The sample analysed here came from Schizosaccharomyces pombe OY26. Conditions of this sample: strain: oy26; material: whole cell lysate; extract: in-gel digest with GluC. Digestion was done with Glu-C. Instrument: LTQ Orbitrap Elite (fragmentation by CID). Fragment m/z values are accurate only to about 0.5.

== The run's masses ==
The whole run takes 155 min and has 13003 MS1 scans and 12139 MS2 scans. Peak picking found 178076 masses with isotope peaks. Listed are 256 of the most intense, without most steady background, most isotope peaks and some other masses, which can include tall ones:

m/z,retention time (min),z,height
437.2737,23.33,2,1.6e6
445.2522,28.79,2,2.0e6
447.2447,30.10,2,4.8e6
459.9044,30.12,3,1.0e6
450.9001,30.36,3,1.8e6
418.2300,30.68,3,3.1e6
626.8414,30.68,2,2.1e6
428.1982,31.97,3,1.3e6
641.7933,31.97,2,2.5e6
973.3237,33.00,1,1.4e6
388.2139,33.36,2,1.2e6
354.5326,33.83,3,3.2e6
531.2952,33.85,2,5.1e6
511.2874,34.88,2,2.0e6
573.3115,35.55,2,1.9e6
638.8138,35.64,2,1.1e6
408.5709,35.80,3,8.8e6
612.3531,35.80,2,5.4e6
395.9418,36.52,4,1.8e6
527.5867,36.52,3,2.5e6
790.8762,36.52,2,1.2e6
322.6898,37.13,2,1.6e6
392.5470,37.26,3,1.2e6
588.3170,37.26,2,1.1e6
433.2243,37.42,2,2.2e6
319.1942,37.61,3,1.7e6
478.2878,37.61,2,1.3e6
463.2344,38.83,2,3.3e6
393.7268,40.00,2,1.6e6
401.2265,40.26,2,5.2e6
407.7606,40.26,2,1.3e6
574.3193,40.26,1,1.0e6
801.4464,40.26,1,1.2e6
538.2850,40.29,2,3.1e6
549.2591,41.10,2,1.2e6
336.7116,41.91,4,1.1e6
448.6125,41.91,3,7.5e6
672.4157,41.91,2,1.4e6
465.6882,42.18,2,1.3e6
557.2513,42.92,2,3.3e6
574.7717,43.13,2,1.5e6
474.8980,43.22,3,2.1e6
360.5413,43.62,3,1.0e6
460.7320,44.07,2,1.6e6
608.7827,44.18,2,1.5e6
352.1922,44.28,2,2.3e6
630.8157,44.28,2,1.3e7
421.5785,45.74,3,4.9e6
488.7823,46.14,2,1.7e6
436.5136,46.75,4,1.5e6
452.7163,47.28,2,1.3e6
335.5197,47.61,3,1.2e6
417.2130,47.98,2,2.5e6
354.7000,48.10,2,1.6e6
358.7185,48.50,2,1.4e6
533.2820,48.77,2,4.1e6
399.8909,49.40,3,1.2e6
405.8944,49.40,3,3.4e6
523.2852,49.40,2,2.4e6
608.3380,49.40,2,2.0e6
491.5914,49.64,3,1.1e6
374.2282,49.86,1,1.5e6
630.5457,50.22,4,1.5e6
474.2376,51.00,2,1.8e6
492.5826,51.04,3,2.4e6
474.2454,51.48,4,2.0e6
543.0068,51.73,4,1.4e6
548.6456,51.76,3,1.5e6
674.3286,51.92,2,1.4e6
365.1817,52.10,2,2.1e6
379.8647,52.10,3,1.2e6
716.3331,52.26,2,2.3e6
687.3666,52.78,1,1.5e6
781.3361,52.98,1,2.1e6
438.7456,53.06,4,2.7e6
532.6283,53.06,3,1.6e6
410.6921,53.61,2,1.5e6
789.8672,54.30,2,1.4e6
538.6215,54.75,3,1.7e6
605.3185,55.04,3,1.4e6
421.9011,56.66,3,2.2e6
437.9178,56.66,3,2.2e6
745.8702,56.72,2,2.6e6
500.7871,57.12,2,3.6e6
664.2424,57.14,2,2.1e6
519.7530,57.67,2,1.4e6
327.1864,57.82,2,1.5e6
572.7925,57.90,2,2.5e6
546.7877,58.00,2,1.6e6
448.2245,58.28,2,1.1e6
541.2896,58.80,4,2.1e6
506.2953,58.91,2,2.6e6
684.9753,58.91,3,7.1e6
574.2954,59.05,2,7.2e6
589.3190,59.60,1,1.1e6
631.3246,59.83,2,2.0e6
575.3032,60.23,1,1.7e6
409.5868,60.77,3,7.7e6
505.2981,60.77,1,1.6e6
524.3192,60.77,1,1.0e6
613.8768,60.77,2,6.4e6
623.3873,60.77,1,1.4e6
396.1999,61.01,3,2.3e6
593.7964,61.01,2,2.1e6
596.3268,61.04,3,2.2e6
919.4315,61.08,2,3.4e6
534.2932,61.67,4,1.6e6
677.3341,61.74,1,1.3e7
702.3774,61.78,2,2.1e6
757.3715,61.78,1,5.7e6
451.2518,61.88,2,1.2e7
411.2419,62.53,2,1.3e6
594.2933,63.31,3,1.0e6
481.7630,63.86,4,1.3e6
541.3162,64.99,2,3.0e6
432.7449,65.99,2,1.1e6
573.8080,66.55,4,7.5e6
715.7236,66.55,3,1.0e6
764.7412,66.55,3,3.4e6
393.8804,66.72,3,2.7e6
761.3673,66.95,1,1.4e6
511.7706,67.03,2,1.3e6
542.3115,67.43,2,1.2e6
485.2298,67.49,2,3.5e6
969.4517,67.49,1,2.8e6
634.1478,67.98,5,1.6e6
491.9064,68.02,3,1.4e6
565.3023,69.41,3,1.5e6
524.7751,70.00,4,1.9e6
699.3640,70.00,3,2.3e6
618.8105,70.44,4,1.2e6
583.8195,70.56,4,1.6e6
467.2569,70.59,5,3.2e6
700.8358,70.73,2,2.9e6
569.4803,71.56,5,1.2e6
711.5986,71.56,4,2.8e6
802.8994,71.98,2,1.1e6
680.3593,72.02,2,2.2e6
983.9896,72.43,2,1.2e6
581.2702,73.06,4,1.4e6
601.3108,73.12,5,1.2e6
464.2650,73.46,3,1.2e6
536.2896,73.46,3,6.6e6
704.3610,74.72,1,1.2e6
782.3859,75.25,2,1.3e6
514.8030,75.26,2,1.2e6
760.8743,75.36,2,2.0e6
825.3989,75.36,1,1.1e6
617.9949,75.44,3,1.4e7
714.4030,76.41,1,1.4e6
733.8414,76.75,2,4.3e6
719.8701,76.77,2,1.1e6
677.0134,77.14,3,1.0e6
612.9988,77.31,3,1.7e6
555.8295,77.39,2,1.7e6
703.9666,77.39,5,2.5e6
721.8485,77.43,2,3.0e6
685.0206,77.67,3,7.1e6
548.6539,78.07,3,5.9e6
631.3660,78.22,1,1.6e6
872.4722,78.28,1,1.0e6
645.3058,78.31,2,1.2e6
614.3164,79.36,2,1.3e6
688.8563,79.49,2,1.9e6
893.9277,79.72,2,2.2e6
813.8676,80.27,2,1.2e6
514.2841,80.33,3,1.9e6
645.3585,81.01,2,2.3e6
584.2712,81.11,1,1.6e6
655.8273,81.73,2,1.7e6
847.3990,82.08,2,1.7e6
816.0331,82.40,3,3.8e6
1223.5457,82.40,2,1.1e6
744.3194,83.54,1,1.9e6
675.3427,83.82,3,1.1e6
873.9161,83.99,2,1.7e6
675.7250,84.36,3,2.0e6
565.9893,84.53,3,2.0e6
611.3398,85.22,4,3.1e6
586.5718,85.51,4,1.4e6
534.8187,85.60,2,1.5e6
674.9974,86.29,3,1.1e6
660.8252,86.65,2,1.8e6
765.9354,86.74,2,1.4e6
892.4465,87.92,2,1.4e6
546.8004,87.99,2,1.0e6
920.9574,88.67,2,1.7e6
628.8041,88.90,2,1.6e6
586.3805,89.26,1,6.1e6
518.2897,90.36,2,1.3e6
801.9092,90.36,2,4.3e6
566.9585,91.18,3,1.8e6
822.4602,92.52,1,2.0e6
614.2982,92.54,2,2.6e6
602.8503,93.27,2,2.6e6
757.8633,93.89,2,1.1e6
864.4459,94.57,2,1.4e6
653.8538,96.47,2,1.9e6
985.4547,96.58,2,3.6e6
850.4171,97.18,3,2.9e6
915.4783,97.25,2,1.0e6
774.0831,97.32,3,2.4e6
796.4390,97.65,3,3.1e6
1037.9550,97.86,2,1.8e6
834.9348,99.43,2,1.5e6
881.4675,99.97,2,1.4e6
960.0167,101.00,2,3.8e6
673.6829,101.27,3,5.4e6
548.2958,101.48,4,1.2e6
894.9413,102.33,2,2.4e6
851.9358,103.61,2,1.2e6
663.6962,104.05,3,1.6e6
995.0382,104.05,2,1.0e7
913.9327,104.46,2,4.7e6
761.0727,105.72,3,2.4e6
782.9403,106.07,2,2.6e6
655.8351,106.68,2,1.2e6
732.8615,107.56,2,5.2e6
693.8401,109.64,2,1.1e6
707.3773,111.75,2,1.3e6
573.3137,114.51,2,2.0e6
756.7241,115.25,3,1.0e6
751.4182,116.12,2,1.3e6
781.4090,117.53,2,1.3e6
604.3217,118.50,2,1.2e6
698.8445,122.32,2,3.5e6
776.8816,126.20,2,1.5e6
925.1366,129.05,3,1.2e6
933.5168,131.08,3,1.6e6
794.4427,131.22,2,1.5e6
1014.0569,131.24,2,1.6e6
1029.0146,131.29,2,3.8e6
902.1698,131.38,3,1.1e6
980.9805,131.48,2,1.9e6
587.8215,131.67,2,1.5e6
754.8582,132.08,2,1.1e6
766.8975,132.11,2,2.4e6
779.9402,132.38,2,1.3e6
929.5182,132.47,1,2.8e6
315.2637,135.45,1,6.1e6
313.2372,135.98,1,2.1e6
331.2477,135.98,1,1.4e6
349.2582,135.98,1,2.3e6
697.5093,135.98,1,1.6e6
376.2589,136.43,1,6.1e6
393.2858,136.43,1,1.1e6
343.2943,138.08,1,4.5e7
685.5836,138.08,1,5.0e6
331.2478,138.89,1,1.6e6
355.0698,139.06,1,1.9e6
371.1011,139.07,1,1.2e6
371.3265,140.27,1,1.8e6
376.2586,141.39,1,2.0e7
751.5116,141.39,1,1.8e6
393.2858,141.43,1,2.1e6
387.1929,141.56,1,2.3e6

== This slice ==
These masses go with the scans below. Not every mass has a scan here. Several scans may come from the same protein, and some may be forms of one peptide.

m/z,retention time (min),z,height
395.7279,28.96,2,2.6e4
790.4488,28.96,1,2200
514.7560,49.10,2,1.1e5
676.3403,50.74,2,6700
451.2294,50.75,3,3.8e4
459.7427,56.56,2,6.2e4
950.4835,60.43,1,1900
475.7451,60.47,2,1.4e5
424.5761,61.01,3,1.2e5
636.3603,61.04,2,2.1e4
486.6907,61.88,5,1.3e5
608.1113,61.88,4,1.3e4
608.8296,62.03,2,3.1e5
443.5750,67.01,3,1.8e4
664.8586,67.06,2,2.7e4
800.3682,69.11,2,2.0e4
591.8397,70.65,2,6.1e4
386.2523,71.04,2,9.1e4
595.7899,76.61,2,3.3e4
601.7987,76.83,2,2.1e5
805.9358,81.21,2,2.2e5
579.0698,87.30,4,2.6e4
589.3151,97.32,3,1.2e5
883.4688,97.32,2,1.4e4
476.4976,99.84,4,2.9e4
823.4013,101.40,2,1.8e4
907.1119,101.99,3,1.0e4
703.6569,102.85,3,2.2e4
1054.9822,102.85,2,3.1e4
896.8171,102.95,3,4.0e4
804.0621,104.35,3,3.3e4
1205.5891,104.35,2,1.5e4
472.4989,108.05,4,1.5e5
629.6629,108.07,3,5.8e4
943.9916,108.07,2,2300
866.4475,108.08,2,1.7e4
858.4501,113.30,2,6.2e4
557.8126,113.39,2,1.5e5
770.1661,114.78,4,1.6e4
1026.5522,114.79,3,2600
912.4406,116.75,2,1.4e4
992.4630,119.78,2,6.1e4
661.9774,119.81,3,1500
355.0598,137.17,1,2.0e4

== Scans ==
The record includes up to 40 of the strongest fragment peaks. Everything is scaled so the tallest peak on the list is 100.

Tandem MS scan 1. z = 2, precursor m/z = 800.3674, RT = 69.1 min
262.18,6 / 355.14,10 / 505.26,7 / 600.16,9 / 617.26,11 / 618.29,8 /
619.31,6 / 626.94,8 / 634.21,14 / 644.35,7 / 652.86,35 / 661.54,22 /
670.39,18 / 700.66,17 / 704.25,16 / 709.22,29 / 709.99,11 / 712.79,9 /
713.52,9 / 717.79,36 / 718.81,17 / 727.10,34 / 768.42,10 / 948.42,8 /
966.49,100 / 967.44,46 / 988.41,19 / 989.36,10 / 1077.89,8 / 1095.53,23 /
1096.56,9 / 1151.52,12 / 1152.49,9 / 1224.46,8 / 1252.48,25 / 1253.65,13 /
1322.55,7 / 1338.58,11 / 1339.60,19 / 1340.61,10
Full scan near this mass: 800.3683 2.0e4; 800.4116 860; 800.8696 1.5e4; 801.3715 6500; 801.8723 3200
Leading candidate: FNNEEPTRYTSLE - firm, 99%
Interpreted peaks:
262.18 → b2
505.26 → b4
617.26 → b5-NH3
626.94 → b10 2+
634.21 → b5
717.79 → y12-H2O 2+ or b12-H2O 2+
727.10 → y12 2+ or b12 2+
768.42 → y6
948.42 → y8-H2O
966.49 → y8
967.44 → y8 isotope
988.41 → b8
989.36 → b8 isotope
1095.53 → y9
1096.56 → y9 isotope
1151.52 → b9
1152.49 → b9 isotope
1224.46 → y10
1252.48 → b10
1253.65 → b10 isotope
1322.55 → b11-NH3
1338.58 → y11
1339.60 → b11
1340.61 → b11 isotope

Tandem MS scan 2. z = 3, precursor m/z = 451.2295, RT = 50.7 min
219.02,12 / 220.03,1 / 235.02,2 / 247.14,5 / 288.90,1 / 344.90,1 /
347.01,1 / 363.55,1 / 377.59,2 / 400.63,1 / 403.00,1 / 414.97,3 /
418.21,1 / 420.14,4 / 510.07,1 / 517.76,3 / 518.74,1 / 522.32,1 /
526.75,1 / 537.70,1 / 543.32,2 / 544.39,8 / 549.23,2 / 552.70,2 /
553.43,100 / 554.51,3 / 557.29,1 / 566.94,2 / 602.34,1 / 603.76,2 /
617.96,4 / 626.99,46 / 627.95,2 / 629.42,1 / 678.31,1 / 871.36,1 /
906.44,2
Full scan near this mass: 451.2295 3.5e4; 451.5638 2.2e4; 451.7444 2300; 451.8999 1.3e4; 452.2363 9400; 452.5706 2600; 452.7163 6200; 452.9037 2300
Leading candidate: VFAKLDEEGKSE - firm, 99%
Interpreted peaks:
219.02 → a2
247.14 → b2
420.14 → y4
517.76 → y9 2+
544.39 → y10-H2O 2+
549.23 → y5
553.43 → y10 2+
617.96 → y11-H2O 2+
626.99 → y11 2+
678.31 → y6

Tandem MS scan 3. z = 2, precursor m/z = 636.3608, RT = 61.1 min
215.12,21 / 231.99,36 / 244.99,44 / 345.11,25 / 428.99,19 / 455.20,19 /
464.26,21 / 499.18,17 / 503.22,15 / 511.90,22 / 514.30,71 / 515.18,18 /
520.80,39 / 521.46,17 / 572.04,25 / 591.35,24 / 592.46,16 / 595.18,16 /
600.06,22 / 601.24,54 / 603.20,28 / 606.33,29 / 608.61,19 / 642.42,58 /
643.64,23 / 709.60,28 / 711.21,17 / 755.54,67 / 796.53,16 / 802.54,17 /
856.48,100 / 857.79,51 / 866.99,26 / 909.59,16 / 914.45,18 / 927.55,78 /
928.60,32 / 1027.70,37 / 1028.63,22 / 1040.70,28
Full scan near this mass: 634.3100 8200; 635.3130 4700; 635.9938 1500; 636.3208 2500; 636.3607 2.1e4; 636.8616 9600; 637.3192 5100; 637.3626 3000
Leading candidate: AC[Carbamidomethyl]IATLKRLPE - firm, 99%
Interpreted peaks:
231.99 → b2
244.99 → y2
345.11 → b3
428.99 → y7 2+
464.26 → y8 2+
499.18 → b5-H2O
514.30 → y4
515.18 → y4 isotope
520.80 → y9 2+
601.24 → y10 2+
642.42 → y5
755.54 → y6
856.48 → y7
909.59 → y8-H2O
914.45 → b8
927.55 → y8
928.60 → y8 isotope
1027.70 → b9
1028.63 → b9 isotope
1040.70 → y9

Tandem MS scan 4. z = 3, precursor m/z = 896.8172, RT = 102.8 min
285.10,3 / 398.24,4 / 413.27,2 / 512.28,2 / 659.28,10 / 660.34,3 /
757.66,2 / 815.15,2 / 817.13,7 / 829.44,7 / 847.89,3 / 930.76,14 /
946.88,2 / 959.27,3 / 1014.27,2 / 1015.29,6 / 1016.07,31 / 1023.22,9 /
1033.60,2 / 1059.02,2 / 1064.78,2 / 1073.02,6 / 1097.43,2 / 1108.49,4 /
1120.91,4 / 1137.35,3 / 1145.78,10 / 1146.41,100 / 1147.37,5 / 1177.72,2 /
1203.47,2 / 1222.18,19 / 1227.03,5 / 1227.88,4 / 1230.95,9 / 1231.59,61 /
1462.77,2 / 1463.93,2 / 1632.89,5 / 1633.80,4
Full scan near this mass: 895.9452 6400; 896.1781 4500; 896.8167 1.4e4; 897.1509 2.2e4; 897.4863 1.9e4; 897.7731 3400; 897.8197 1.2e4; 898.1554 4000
Leading candidate: NIGIPAAASFKHVSPAGAAVGLPLSDVE - good, 90%
Interpreted peaks:
285.10 → b3
398.24 → b4
659.28 → y6
660.34 → y6 isotope
829.44 → y8
930.76 → b20 2+
959.27 → b21 2+
1097.43 → y23 2+
1120.91 → b24 2+
1146.41 → y24 2+
1231.59 → y26 2+

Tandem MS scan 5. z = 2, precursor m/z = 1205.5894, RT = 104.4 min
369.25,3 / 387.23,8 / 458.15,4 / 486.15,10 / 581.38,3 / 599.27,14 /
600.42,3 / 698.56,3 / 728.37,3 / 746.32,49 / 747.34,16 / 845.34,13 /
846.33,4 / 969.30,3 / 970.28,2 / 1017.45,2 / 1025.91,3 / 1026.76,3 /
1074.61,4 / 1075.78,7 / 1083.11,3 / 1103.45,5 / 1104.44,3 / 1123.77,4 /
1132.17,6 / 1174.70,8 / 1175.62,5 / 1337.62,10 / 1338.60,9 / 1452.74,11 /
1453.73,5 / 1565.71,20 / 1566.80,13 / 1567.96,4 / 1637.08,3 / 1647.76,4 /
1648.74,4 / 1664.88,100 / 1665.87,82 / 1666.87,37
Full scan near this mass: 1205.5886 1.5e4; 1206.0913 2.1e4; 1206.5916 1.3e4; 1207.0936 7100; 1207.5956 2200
Leading candidate: LQRGLNNC[Carbamidomethyl]FAYDIVPSSDVIE - good, 90%
Interpreted peaks:
458.15 → y4-NH3
728.37 → y7-H2O
746.32 → y7
747.34 → y7 isotope
845.34 → y8
846.33 → y8 isotope
1025.91 → b18 2+
1103.45 → b9
1104.44 → b9 isotope
1132.17 → b20 2+
1174.70 → b10
1175.62 → b10 isotope
1337.62 → b11
1338.60 → b11 isotope
1452.74 → b12
1453.73 → b12 isotope
1565.71 → b13
1566.80 → b13 isotope
1647.76 → b14-NH3
1648.74 → b14-NH3 isotope
1664.88 → b14
1665.87 → b14 isotope

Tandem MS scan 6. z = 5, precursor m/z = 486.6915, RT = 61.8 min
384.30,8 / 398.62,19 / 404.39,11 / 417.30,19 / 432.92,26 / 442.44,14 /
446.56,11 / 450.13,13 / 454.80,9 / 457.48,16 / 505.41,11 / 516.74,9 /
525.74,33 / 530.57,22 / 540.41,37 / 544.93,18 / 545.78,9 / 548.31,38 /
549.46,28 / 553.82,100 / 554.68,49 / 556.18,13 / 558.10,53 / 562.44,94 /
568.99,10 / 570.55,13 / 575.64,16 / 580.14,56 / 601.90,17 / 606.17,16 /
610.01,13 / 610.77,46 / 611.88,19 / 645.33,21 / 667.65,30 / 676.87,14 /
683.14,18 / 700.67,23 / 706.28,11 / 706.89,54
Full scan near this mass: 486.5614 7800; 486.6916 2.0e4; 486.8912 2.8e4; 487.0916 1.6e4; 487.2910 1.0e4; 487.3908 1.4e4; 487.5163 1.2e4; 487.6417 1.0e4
Leading candidate: LAKALTSKGVKLLGSGGTAKMIRE - good, 90%
Interpreted peaks:
384.30 → b4
417.30 → y3
548.31 → y4
606.17 → b12 2+
610.77 → y12 2+

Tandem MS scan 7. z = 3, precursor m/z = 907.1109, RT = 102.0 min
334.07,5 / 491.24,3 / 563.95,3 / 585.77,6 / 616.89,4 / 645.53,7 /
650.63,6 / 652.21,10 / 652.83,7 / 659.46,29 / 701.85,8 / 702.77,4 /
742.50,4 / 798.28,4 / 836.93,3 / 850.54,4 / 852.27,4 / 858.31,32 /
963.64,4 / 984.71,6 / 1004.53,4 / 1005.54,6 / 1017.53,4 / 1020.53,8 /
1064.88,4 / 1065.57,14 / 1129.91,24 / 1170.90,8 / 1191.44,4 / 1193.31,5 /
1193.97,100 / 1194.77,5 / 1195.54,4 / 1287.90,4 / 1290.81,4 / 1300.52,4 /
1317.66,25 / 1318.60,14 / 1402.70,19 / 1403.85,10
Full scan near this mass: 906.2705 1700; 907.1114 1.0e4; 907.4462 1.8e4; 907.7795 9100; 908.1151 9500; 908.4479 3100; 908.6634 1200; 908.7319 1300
Leading candidate: KSNAIDLYVLDAVPAEGSEREQWE - good, 90%
Interpreted peaks:
334.07 → y2
616.89 → b11 2+
652.21 → b12 2+
659.46 → y11 2+
701.85 → b13 2+
742.50 → b7
850.54 → b16 2+
858.31 → y15 2+ or b23 3+
1004.53 → b9
1020.53 → y8
1129.91 → b21 2+
1193.97 → b22 2+
1300.52 → y11-NH3
1317.66 → y11
1318.60 → y11 isotope
1402.70 → b13
1403.85 → b13 isotope

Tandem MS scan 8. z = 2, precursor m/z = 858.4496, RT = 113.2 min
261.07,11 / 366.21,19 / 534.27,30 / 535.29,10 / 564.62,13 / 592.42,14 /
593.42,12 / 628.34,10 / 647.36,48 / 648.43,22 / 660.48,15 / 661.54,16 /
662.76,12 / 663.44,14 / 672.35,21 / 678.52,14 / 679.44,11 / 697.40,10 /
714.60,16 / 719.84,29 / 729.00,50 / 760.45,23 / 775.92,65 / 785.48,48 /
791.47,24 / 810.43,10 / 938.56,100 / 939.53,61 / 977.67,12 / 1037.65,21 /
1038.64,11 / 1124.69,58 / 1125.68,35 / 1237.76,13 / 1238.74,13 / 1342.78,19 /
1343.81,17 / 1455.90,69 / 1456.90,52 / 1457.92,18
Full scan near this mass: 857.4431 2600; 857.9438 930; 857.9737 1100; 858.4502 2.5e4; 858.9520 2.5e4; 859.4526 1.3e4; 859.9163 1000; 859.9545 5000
Leading candidate: MYALLSVYDKTGLLE - firm, 99%
Interpreted peaks:
366.21 → b3
592.42 → b5
660.48 → y6
661.54 → b6-H2O
679.44 → b6
760.45 → b7-H2O
938.56 → y8
939.53 → y8 isotope
1037.65 → y9
1038.64 → y9 isotope
1124.69 → y10
1125.68 → y10 isotope
1237.76 → y11
1342.78 → b12
1343.81 → b12 isotope
1455.90 → b13
1456.90 → b13 isotope

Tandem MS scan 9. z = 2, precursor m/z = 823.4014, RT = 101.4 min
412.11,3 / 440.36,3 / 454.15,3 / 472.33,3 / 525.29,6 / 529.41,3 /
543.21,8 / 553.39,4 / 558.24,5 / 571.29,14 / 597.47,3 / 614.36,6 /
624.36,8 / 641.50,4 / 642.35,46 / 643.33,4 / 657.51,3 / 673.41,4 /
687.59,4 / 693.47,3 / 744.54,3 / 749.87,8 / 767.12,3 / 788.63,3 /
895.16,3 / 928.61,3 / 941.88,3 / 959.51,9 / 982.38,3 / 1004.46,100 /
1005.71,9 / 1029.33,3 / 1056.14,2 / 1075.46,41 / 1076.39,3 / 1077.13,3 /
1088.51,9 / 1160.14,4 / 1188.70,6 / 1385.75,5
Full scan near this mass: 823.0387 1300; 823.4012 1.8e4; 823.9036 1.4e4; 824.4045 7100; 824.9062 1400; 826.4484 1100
Leading candidate: VSDGVIAPGYEPEALE - good, 90%
Interpreted peaks:
440.36 → b5-H2O
553.39 → b6-H2O
558.24 → y5
571.29 → b6
614.36 → a7
624.36 → b7-H2O
642.35 → b7
643.33 → b7 isotope
959.51 → b10
1004.46 → y9
1075.46 → y10
1076.39 → y10 isotope
1088.51 → b11
1188.70 → y11
1385.75 → b14

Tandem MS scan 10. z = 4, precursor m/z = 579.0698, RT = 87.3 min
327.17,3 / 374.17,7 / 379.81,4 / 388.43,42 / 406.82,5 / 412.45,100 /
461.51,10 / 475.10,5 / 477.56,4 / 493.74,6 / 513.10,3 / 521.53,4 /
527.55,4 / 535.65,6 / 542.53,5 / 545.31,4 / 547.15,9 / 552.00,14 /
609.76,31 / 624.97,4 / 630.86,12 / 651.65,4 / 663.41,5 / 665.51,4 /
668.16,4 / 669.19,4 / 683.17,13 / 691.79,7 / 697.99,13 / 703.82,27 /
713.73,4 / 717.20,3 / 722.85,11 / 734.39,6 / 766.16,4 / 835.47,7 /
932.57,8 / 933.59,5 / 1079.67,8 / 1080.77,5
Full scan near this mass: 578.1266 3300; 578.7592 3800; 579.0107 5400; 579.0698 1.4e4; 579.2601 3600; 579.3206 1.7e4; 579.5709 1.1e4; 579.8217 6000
Leading candidate: [Gln->pyro-Glu]-QALRAARRVNDFPTAVRIFE - good, 90%
Interpreted peaks:
412.45 → b11 3+
461.51 → b12 3+
663.41 → y5
683.17 → b12-NH3 2+
722.85 → b19 3+
734.39 → y6
835.47 → y7
932.57 → y8
933.59 → y8 isotope
1079.67 → y9
1080.77 → y9 isotope

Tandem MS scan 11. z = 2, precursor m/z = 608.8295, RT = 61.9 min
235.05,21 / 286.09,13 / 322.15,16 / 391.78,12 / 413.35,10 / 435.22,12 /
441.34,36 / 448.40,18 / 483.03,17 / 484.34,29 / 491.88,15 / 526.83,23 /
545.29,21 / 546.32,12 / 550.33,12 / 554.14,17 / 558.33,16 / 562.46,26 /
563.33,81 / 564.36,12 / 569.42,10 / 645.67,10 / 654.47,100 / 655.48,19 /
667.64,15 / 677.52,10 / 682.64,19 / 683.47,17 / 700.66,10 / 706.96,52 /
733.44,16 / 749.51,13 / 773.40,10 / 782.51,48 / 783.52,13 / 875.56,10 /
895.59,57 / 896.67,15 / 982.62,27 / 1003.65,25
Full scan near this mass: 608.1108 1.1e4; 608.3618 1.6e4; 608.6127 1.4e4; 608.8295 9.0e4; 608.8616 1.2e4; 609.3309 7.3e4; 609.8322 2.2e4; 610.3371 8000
Leading candidate: NVKAAGIQLSSE - firm, 99%
Interpreted peaks:
235.05 → y2
322.15 → y3
391.78 → b8 2+
413.35 → b4
435.22 → y4
484.34 → b5
491.88 → b10 2+
545.29 → y5-H2O
563.33 → y5
564.36 → y5 isotope
654.47 → b7
655.48 → b7 isotope
733.44 → y7
782.51 → b8
783.52 → b8 isotope
875.56 → y9
895.59 → b9
896.67 → b9 isotope
982.62 → b10
1003.65 → y10

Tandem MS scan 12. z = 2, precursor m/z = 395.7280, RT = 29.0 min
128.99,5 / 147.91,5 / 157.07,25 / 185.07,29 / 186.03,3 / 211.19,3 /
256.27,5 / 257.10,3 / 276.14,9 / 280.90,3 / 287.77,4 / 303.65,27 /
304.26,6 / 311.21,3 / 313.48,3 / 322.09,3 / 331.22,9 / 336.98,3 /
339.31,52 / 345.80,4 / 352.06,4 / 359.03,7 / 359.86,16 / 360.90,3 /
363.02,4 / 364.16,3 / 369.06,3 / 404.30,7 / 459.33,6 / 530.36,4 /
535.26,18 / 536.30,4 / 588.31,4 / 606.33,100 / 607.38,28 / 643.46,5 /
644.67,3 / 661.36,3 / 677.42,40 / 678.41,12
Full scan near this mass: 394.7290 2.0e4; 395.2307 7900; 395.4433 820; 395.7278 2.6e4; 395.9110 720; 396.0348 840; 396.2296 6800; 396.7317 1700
Leading candidate: IAAMKKE - firm, 99%
Interpreted peaks:
147.91 → y1
157.07 → a2
185.07 → b2
256.27 → b3
276.14 → y2
303.65 → y5 2+
339.31 → y6 2+
369.06 → b4-H2O
404.30 → y3
535.26 → y4
536.30 → y4 isotope
588.31 → y5-H2O
606.33 → y5
607.38 → y5 isotope
643.46 → b6
677.42 → y6
678.41 → y6 isotope

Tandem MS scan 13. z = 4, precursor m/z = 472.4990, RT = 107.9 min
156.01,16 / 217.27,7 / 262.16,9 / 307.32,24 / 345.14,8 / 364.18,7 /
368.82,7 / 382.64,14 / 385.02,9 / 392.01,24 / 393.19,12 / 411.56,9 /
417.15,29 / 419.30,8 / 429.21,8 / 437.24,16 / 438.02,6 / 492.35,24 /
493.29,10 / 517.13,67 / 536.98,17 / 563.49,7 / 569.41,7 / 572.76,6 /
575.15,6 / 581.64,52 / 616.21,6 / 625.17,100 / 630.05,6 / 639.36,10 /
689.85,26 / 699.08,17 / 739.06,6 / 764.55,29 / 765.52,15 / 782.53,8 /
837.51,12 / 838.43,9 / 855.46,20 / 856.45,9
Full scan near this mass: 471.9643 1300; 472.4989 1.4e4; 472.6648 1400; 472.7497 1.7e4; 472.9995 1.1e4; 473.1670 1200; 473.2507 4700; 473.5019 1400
Leading candidate: FNMVFSEIPLRLFHH - firm, 99%
Interpreted peaks:
156.01 → y1
262.16 → b2
307.32 → y7 3+
345.14 → y8 3+
417.15 → y10 3+
419.30 → b7-H2O 2+
492.35 → b4
493.29 → b4 isotope
517.13 → y8 2+
581.64 → y9 2+
625.17 → y10 2+
639.36 → b5
739.06 → y12-H2O 2+
855.46 → b7
856.45 → b7 isotope

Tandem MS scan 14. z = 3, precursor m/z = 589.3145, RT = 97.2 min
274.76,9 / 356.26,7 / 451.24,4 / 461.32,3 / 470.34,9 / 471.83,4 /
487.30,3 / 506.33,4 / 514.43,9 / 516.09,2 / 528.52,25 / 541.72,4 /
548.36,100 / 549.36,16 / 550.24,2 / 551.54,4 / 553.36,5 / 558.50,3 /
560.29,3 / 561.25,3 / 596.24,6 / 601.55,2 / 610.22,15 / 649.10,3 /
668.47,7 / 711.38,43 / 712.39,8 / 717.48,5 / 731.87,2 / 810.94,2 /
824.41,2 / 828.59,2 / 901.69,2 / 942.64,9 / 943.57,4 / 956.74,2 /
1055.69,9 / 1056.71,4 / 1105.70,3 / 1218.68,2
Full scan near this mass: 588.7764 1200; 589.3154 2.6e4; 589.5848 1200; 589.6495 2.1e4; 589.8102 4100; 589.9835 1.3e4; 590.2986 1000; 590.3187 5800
Leading candidate: KIDIVVC[Carbamidomethyl]NLYPFRE - firm, 99%
Interpreted peaks:
274.76 → y4 2+
356.26 → y5 2+
451.24 → y3
470.34 → b4
471.83 → b8 2+
528.52 → b9 2+
548.36 → y4
549.36 → y4 isotope
610.22 → b10 2+
649.10 → y10 2+
668.47 → b6
711.38 → y5
712.39 → y5 isotope
731.87 → b12 2+
824.41 → y6
828.59 → b7
942.64 → b8
943.57 → b8 isotope
1055.69 → b9
1056.71 → b9 isotope
1218.68 → b10

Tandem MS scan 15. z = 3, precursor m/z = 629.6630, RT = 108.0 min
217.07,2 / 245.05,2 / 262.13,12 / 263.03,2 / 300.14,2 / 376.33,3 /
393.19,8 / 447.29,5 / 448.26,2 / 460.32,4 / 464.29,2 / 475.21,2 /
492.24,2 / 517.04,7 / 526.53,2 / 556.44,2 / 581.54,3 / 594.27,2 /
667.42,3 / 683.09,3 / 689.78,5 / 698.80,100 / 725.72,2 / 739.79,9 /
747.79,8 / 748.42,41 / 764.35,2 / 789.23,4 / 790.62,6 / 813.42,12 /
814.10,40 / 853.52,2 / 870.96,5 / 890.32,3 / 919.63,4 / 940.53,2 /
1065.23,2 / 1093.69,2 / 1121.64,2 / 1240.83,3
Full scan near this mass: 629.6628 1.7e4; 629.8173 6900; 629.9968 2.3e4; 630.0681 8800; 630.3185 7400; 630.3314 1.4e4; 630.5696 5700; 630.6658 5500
Same neutral mass as scan 13, in a different charge state and at about the same time. Shared peaks include that scan's b2, b4, y8 2+ and y9 2+.
Leading candidate: FNMVFSEIPLRLFHH - firm, 99%
Interpreted peaks:
245.05 → b2-NH3
262.13 → b2
393.19 → b3
460.32 → y7 2+
464.29 → a4
475.21 → b4-NH3
492.24 → b4
517.04 → y8 2+
581.54 → y9 2+
698.80 → y11 2+
739.79 → y12-NH3 2+
747.79 → y12 2+
813.42 → y13 2+
919.63 → y7

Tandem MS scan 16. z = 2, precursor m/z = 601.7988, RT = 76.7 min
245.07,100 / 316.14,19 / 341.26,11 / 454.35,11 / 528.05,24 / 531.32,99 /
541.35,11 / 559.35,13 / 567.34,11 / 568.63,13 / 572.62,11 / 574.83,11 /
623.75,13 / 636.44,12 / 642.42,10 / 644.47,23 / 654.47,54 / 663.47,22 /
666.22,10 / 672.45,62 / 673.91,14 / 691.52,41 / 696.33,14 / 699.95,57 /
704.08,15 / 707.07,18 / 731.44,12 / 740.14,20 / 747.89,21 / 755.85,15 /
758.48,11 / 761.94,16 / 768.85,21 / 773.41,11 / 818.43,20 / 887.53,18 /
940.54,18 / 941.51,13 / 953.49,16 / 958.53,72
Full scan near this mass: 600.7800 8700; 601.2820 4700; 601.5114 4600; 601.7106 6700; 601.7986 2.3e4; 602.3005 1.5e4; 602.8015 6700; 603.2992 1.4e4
Leading candidate: VADVSSITNAPE - firm, 99%
Interpreted peaks:
245.07 → y2
316.14 → y3
454.35 → b5-H2O
531.32 → y5
541.35 → b6-H2O
559.35 → b6
644.47 → y6
654.47 → b7-H2O
672.45 → b7
731.44 → y7
773.41 → b8
818.43 → y8
887.53 → b9
940.54 → b10-H2O
958.53 → b10

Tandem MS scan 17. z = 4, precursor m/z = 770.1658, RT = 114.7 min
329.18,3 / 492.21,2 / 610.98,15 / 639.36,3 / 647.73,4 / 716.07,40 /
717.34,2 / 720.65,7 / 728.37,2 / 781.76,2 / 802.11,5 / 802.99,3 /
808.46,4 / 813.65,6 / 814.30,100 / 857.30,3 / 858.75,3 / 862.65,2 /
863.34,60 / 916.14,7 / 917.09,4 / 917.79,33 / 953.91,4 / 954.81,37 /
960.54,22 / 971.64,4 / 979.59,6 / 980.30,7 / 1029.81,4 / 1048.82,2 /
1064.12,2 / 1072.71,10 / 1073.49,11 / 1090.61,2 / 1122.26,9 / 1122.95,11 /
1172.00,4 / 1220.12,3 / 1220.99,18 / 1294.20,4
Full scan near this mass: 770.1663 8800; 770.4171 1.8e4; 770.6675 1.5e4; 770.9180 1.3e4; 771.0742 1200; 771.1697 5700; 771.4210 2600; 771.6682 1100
Leading candidate: AEQYFPVVSVQNLFNLVNRKNEKVLE - good, 90%
Interpreted peaks:
329.18 → b3
492.21 → b4
610.98 → y15 3+
639.36 → b5
802.11 → y13 2+
858.75 → y14 2+
979.59 → y16 2+
1072.71 → y18 2+
1122.26 → y19 2+
1172.00 → y20 2+
1220.12 → y21 2+

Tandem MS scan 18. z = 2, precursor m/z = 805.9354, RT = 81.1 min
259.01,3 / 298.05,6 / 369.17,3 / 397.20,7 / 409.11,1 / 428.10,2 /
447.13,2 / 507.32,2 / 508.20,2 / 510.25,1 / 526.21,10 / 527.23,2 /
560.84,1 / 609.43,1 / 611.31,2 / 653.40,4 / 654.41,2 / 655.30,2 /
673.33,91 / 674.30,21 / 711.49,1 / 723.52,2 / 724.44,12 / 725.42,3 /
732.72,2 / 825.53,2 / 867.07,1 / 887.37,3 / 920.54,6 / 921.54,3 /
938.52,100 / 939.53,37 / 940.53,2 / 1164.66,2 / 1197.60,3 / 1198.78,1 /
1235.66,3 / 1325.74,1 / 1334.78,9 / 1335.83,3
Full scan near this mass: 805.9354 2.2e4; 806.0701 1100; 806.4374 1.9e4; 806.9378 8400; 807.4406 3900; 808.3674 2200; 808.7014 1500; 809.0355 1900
Leading candidate: TIAKPNVTIPEAVEE - firm, 99%
Interpreted peaks:
259.01 → y2-H2O
397.20 → b4-NH3
655.30 → y6-H2O
673.33 → y6
674.30 → y6 isotope
724.44 → b7
725.42 → b7 isotope
825.53 → b8
887.37 → y8
920.54 → b9-H2O
938.52 → b9
939.53 → b9 isotope
1164.66 → b11
1197.60 → y11
1198.78 → y11 isotope
1235.66 → b12
1334.78 → b13
1335.83 → b13 isotope

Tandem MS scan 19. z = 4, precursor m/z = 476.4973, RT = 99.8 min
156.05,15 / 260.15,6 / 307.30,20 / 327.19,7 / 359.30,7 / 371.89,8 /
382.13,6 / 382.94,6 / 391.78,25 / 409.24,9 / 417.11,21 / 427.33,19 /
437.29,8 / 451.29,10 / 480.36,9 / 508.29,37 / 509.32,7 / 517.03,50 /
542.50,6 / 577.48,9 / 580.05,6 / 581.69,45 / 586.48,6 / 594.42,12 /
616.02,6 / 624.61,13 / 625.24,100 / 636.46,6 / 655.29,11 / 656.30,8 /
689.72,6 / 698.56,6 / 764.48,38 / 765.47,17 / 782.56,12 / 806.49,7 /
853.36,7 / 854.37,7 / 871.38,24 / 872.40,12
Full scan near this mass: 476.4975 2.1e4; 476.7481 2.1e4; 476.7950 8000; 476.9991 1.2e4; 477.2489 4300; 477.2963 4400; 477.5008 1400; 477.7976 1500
Against scan 15, the neutral mass is about 15.99 Da heavier. Recurring here: scan 15's y8 2+, y9 2+ and y11 2+. Shifted by that mass: that scan's b3 to 409.24, b4 to 508.29.
Leading candidate: FNM[Oxidation]VFSEIPLRLFHH - firm, 99%
Interpreted peaks:
156.05 → y1
307.30 → y7 3+
409.24 → b3
417.11 → y10 3+
427.33 → b7-H2O 2+
508.29 → b4
509.32 → b4 isotope
517.03 → y8 2+
581.69 → y9 2+
616.02 → y10-H2O 2+
625.24 → y10 2+
655.29 → b5
698.56 → y11 2+
853.36 → b7-H2O
871.38 → b7
872.40 → b7 isotope

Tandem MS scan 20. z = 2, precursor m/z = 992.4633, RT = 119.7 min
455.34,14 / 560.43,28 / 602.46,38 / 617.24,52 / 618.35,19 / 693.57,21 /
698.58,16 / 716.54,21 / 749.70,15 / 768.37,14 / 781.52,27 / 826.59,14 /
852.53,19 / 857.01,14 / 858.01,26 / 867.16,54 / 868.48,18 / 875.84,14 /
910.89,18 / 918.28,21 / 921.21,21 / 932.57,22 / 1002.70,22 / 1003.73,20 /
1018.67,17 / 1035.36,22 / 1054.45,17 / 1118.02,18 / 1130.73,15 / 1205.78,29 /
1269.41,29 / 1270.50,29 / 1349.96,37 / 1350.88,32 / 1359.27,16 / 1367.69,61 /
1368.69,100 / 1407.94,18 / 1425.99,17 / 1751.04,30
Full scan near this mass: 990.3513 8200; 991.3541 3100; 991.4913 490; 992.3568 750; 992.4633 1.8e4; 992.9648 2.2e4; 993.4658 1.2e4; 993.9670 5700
Leading candidate: LNINFIDTADSYGPEVSE - good, 90%
Interpreted peaks:
455.34 → b4
560.43 → y5
602.46 → b5
617.24 → y6
618.35 → y6 isotope
698.58 → b6-NH3
867.16 → y8
1002.70 → b9
1269.41 → y12
1270.50 → y12 isotope
1367.69 → b12

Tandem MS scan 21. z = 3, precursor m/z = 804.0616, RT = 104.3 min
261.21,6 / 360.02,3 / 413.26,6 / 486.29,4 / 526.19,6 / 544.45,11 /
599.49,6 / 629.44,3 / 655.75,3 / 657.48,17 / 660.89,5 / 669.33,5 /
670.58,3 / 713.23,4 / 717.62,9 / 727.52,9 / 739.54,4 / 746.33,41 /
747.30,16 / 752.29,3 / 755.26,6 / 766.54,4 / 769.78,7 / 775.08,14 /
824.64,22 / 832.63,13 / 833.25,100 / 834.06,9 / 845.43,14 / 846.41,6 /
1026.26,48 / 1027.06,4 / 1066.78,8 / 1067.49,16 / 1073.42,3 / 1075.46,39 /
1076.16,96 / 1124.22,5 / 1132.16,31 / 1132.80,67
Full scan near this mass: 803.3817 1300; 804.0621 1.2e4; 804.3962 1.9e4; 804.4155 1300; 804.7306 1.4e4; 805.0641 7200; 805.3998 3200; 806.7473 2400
The same neutral mass as scan 5, at another charge and at about the same time. The peaks in common include that scan's b18 2+, b20 2+, y7 and y8.
Leading candidate: LQRGLNNC[Carbamidomethyl]FAYDIVPSSDVIE - good, 90%
Interpreted peaks:
261.21 → y2
360.02 → y3
669.33 → b11 2+
746.33 → y7
747.30 → y7 isotope
833.25 → b14 2+
845.43 → y8
846.41 → y8 isotope
1026.26 → b18 2+
1073.42 → y10
1075.46 → b19 2+
1132.16 → b20 2+

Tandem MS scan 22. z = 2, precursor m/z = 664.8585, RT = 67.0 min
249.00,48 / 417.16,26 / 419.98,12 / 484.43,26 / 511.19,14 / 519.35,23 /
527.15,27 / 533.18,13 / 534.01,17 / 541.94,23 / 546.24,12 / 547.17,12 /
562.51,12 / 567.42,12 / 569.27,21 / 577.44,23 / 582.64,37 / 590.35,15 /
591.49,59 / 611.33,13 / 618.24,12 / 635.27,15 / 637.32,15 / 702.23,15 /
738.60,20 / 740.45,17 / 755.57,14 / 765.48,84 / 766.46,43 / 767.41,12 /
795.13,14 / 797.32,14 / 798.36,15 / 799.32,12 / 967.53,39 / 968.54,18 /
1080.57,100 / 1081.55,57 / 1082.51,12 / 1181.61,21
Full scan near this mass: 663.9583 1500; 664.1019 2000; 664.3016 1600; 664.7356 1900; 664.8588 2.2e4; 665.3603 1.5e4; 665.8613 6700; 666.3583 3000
Leading candidate: KKVYFVSDITE - firm, 99%
Interpreted peaks:
249.00 → y2
484.43 → b8 2+
519.35 → b4
546.24 → y5-H2O
591.49 → b10 2+
765.48 → b6
766.46 → b6 isotope
967.53 → b8
968.54 → b8 isotope
1080.57 → b9
1081.55 → b9 isotope
1181.61 → b10

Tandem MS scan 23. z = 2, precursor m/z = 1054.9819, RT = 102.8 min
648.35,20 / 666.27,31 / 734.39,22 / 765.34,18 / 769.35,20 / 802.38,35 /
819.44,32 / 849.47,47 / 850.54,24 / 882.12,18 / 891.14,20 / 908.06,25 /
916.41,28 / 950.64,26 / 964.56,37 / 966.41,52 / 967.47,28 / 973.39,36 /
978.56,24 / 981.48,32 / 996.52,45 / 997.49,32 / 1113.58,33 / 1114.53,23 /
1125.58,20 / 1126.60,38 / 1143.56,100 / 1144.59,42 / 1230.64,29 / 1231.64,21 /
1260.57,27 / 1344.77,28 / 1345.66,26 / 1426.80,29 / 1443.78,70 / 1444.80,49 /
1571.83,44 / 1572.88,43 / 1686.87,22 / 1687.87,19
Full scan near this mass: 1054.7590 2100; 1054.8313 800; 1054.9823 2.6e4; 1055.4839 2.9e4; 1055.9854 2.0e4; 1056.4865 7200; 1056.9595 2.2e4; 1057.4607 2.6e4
Leading candidate: INTKYNDFFSNVQDQFE - firm, 99%
Interpreted peaks:
648.35 → y5-H2O
666.27 → y5
734.39 → b6
765.34 → y6
849.47 → b7
850.54 → b7 isotope
882.12 → y14-H2O 2+
891.14 → y14 2+
908.06 → b15 2+
966.41 → y8
967.47 → y8 isotope
978.56 → b8-H2O
981.48 → b16 2+
996.52 → b8
997.49 → b8 isotope
1113.58 → y9
1114.53 → y9 isotope
1125.58 → b9-H2O
1126.60 → b9-NH3
1143.56 → b9
1144.59 → b9 isotope
1230.64 → b10
1231.64 → b10 isotope
1260.57 → y10
1344.77 → b11
1345.66 → b11 isotope
1426.80 → b12-NH3
1443.78 → b12
1444.80 → b12 isotope
1571.83 → b13
1572.88 → b13 isotope
1686.87 → b14
1687.87 → b14 isotope

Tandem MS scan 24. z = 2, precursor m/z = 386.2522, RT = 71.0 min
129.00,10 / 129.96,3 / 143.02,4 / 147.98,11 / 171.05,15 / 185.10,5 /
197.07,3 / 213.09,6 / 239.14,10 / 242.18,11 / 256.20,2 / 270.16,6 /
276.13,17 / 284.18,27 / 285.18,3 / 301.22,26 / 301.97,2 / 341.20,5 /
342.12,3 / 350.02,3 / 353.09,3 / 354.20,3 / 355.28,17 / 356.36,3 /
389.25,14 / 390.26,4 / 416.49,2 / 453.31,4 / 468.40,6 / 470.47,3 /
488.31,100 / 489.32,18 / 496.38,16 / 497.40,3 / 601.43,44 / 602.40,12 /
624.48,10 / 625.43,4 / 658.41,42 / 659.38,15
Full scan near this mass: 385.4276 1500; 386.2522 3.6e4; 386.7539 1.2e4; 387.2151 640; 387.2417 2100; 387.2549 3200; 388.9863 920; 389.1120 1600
Leading candidate: LGIVLKE - firm, 99%
Interpreted peaks:
143.02 → a2
147.98 → y1
171.05 → b2
256.20 → a3
276.13 → y2
284.18 → b3
301.22 → y5 2+
355.28 → a4
389.25 → y3
390.26 → y3 isotope
468.40 → a5
488.31 → y4
489.32 → y4 isotope
496.38 → b5
497.40 → b5 isotope
601.43 → y5
602.40 → y5 isotope
624.48 → b6
625.43 → b6 isotope
658.41 → y6
659.38 → y6 isotope

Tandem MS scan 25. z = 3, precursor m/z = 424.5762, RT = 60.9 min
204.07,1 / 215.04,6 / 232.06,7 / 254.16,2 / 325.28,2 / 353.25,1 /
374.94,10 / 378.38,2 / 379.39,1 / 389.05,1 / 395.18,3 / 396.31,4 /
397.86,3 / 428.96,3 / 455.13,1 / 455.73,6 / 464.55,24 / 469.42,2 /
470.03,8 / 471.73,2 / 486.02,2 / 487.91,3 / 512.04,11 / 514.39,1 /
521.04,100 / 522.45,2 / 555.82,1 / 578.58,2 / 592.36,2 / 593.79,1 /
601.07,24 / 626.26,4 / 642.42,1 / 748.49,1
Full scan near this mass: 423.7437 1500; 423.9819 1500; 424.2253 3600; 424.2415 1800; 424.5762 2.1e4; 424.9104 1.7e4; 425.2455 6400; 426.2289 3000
The same neutral mass as scan 3, at another charge and at about the same time. The peaks in common include scan 3's b2, y7 2+, y8 2+, y9 2+ and y10 2+.
Leading candidate: AC[Carbamidomethyl]IATLKRLPE - firm, 99%
Interpreted peaks:
232.06 → b2
428.96 → y7 2+
464.55 → y8 2+
512.04 → y9-H2O 2+
521.04 → y9 2+
601.07 → y10 2+

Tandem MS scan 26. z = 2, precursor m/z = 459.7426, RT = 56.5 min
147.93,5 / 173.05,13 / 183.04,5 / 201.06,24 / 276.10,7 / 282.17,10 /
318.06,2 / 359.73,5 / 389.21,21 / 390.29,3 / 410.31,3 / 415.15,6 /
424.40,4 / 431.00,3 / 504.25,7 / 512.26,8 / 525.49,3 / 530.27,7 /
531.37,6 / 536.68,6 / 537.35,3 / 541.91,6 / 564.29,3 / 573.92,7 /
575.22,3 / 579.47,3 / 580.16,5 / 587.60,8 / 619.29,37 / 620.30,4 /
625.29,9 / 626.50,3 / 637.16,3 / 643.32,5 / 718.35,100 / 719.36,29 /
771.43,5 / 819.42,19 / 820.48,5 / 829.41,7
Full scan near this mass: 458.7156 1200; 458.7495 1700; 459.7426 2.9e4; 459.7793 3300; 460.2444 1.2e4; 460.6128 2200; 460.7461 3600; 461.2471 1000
Leading candidate: VTVDDIKE - firm, 99%
Interpreted peaks:
147.93 → y1
173.05 → a2
183.04 → b2-H2O
201.06 → b2
276.10 → y2
282.17 → b3-H2O
359.73 → y6 2+
389.21 → y3
390.29 → y3 isotope
410.31 → y7 2+
415.15 → b4
504.25 → y4
512.26 → b5-H2O
530.27 → b5
619.29 → y5
620.30 → y5 isotope
625.29 → b6-H2O
643.32 → b6
718.35 → y6
719.36 → y6 isotope
771.43 → b7
819.42 → y7
820.48 → y7 isotope

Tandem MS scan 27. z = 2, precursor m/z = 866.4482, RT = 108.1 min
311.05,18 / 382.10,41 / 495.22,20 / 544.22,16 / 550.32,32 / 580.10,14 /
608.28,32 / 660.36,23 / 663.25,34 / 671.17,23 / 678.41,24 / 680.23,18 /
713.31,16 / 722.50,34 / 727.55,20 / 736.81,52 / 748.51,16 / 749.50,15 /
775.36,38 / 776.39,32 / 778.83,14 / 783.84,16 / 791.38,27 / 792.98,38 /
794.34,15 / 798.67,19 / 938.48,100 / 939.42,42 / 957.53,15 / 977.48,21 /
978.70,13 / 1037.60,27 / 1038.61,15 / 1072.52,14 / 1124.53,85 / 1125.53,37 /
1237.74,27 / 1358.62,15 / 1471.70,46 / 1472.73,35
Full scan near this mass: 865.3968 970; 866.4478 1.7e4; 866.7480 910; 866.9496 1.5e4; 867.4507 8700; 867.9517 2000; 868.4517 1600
Relative to scan 8, this peptide measures about 16.00 Da heavier. Recurring here: scan 8's y6, y8, y9, y10 and y11. Shifted by that mass: scan 8's b3 to 382.10, b5 to 608.28, b12 to 1358.62, b13 to 1471.70.
Leading candidate: M[Oxidation]YALLSVYDKTGLLE - firm, 99%
Interpreted peaks:
311.05 → b2
382.10 → b3
495.22 → b4
608.28 → b5
660.36 → y6
736.81 → b13 2+
775.36 → y7
783.84 → b14-H2O 2+ or y14-H2O 2+
792.98 → y14 2+ or b14 2+
794.34 → b7
938.48 → y8
939.42 → y8 isotope
957.53 → b8
1037.60 → y9
1038.61 → y9 isotope
1072.52 → b9
1124.53 → y10
1125.53 → y10 isotope
1237.74 → y11
1358.62 → b12
1471.70 → b13
1472.73 → b13 isotope

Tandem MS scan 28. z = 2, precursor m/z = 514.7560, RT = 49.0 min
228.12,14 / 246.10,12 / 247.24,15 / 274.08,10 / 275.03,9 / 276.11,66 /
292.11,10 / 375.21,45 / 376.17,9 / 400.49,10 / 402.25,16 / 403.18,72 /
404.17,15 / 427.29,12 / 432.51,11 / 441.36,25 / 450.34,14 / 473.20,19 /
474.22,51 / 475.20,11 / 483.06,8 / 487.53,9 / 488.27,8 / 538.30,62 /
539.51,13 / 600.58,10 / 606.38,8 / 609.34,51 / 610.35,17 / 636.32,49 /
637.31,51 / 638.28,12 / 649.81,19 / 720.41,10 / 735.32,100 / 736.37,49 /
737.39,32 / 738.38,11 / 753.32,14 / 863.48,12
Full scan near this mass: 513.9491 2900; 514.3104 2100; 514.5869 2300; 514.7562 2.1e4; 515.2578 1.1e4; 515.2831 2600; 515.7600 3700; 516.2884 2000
Leading candidate: QYQAYVKE - firm, 99%
Interpreted peaks:
274.08 → b2-H2O
276.11 → y2
292.11 → b2
375.21 → y3
376.17 → y3 isotope
402.25 → b3-H2O
403.18 → b3-NH3
404.17 → b3-NH3 isotope
441.36 → b7 2+
473.20 → b4-H2O
474.22 → b4-NH3
475.20 → b4-NH3 isotope
538.30 → y4
609.34 → y5
610.35 → y5 isotope
636.32 → b5-H2O
735.32 → b6-H2O
736.37 → b6-H2O isotope
737.39 → y6
738.38 → y6 isotope
753.32 → b6
863.48 → b7-H2O

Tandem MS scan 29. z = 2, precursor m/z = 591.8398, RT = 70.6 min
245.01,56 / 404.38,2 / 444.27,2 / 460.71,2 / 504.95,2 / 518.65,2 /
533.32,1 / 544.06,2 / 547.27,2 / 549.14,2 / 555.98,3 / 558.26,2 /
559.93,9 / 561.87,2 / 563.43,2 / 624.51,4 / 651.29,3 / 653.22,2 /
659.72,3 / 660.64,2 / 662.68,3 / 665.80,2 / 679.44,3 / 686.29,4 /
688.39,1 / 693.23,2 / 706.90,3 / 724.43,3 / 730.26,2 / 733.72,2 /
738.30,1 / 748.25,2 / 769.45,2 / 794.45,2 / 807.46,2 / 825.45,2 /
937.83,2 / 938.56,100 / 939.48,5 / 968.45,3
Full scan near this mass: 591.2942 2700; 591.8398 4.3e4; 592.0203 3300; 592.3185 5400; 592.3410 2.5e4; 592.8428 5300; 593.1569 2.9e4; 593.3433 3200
Against scan 18, this peptide measures about 428.19 Da lighter. The peaks in common include scan 18's b7, b8 and b9. Moved by the same mass: scan 18's y6 to 245.01 (y2 here).
Leading candidate: TIAKPNVTIPE - firm, 99%
Interpreted peaks:
245.01 → y2
558.26 → y5
724.43 → b7
807.46 → b8-H2O
825.45 → b8
938.56 → b9
939.48 → b9 isotope
968.45 → y9

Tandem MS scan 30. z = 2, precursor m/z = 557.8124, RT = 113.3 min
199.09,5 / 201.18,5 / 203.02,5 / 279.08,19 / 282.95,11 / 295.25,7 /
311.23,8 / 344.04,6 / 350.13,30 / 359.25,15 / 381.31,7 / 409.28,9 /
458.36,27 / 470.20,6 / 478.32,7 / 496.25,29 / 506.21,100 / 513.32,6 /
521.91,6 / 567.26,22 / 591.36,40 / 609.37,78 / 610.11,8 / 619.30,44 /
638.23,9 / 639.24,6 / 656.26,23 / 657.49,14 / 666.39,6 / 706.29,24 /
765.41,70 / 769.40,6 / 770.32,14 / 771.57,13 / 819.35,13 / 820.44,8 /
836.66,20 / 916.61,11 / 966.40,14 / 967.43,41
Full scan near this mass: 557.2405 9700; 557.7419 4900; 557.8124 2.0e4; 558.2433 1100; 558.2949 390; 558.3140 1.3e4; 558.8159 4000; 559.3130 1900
Leading candidate: unknown

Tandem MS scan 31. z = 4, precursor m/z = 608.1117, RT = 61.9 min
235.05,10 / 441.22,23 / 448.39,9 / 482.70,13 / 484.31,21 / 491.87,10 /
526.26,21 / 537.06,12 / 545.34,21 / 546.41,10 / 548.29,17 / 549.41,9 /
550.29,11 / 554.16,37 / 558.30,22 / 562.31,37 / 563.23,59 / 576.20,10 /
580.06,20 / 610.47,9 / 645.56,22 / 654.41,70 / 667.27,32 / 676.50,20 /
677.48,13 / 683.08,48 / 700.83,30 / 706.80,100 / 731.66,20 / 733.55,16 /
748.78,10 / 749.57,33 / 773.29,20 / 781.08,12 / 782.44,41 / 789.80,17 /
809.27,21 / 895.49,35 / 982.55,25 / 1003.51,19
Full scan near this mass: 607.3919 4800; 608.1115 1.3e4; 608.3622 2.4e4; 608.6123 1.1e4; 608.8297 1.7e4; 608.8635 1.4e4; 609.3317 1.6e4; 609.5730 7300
Leading candidate: LAKALTSKGVKLLGSGGTAKMIRE - good, 90%
Interpreted peaks:
548.29 → y4
554.16 → y11 2+
610.47 → y12 2+
667.27 → y13 2+
676.50 → y5
683.08 → y20 3+
706.80 → y21 3+
749.57 → y22 3+
782.44 → b17-H2O 2+
809.27 → y16 2+

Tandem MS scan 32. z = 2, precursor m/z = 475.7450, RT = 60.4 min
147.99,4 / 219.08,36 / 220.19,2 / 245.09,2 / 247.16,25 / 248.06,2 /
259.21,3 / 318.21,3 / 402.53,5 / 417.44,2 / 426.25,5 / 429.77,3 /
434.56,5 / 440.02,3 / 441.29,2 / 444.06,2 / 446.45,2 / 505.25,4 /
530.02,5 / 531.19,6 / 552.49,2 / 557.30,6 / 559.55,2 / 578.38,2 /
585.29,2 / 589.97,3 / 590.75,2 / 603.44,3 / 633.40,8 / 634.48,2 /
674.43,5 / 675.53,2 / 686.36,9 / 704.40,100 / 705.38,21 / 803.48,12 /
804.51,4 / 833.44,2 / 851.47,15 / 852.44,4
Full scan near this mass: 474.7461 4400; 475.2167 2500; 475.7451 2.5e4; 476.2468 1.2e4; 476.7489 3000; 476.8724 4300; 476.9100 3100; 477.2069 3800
Against scan 2, the neutral mass is about 401.19 Da lighter. Shared peaks include scan 2's b2. Moved by the same mass, divided by the ion's charge: that scan's y5 to 147.99 (y1 here), y11 2+ to 426.25 (y7 2+ here).
Leading candidate: VFAKLDEE - firm, 99%
Interpreted peaks:
147.99 → y1
219.08 → a2
247.16 → b2
259.21 → y2-H2O
318.21 → b3
426.25 → y7 2+
446.45 → b4
505.25 → y4
633.40 → y5
634.48 → y5 isotope
674.43 → b6
675.53 → b6 isotope
686.36 → y6-H2O
704.40 → y6
705.38 → y6 isotope
803.48 → b7
804.51 → b7 isotope
833.44 → y7-H2O
851.47 → y7
852.44 → y7 isotope

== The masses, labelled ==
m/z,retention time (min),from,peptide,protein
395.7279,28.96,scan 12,IAAMKKE,SPBC215.11c
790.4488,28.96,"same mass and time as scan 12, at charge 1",IAAMKKE,SPBC215.11c
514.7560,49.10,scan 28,QYQAYVKE,cox6
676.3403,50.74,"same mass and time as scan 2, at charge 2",VFAKLDEEGKSE,SPBC215.11c
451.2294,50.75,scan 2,VFAKLDEEGKSE,SPBC215.11c
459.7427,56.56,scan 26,VTVDDIKE,SPBC215.11c
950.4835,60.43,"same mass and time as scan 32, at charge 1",VFAKLDEE,SPBC215.11c
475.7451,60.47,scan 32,VFAKLDEE,SPBC215.11c
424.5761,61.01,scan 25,AC[Carbamidomethyl]IATLKRLPE,SPBC215.11c
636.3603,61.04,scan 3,AC[Carbamidomethyl]IATLKRLPE,SPBC215.11c
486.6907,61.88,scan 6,LAKALTSKGVKLLGSGGTAKMIRE,ade10
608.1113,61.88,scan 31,LAKALTSKGVKLLGSGGTAKMIRE,ade10
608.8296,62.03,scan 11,NVKAAGIQLSSE,SPBC215.11c
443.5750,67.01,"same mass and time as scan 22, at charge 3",KKVYFVSDITE,ade10
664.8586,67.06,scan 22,KKVYFVSDITE,ade10
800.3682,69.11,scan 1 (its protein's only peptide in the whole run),FNNEEPTRYTSLE,alg9 (rests on one peptide)
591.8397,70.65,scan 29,TIAKPNVTIPE,ade10
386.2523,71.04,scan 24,LGIVLKE,cox6
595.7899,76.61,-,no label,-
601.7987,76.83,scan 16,VADVSSITNAPE,ade10
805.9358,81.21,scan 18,TIAKPNVTIPEAVEE,ade10
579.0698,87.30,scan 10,[Gln->pyro-Glu]-QALRAARRVNDFPTAVRIFE,cox6
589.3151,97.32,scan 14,KIDIVVC[Carbamidomethyl]NLYPFRE,ade10
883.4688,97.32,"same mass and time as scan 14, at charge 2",KIDIVVC[Carbamidomethyl]NLYPFRE,ade10
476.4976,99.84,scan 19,FNM[Oxidation]VFSEIPLRLFHH,ade10
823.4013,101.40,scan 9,VSDGVIAPGYEPEALE,ade10
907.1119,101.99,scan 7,KSNAIDLYVLDAVPAEGSEREQWE,ade10
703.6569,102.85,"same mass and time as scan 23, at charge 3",INTKYNDFFSNVQDQFE,cox6
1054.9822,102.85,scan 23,INTKYNDFFSNVQDQFE,cox6
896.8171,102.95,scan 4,NIGIPAAASFKHVSPAGAAVGLPLSDVE,ade10
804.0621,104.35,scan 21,LQRGLNNC[Carbamidomethyl]FAYDIVPSSDVIE,cox6
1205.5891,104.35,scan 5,LQRGLNNC[Carbamidomethyl]FAYDIVPSSDVIE,cox6
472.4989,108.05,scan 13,FNMVFSEIPLRLFHH,ade10
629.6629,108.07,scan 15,FNMVFSEIPLRLFHH,ade10
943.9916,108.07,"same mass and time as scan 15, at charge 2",FNMVFSEIPLRLFHH,ade10
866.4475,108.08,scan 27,M[Oxidation]YALLSVYDKTGLLE,ade10
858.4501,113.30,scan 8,MYALLSVYDKTGLLE,ade10
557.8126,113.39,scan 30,no label,-
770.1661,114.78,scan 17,AEQYFPVVSVQNLFNLVNRKNEKVLE,SPBC215.11c
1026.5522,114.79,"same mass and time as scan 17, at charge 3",AEQYFPVVSVQNLFNLVNRKNEKVLE,SPBC215.11c
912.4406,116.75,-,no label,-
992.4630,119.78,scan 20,LNINFIDTADSYGPEVSE,SPBC215.11c
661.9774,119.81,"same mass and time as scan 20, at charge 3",LNINFIDTADSYGPEVSE,SPBC215.11c
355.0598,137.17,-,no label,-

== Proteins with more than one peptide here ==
- Scans 2, 3, 11, 12, 17, 20, 25, 26 and 32: 8 peptides of Uncharacterized oxidoreductase C215.11c (SPBC215.11c, O94315). These scans cover residues 49-77, 152-158, 169-202 and 270-293 of its 306 residues.
- Scans 4, 6, 7, 8, 9, 13, 14, 15, 16, 18, 19, 22, 27, 29 and 31: 11 peptides of Bifunctional purine biosynthesis protein ade10 (ade10, O74928). These scans cover residues 1-39, 44-55, 91-119, 249-287, 329-344, 479-502 and 571-585 of its 585 residues.
- Scans 5, 10, 21, 23, 24 and 28: 5 peptides of Cytochrome c oxidase subunit 6, mitochondrial (cox6, Q9UTF6). These scans cover residues 47-104, 115-122 and 130-136 of its 140 residues.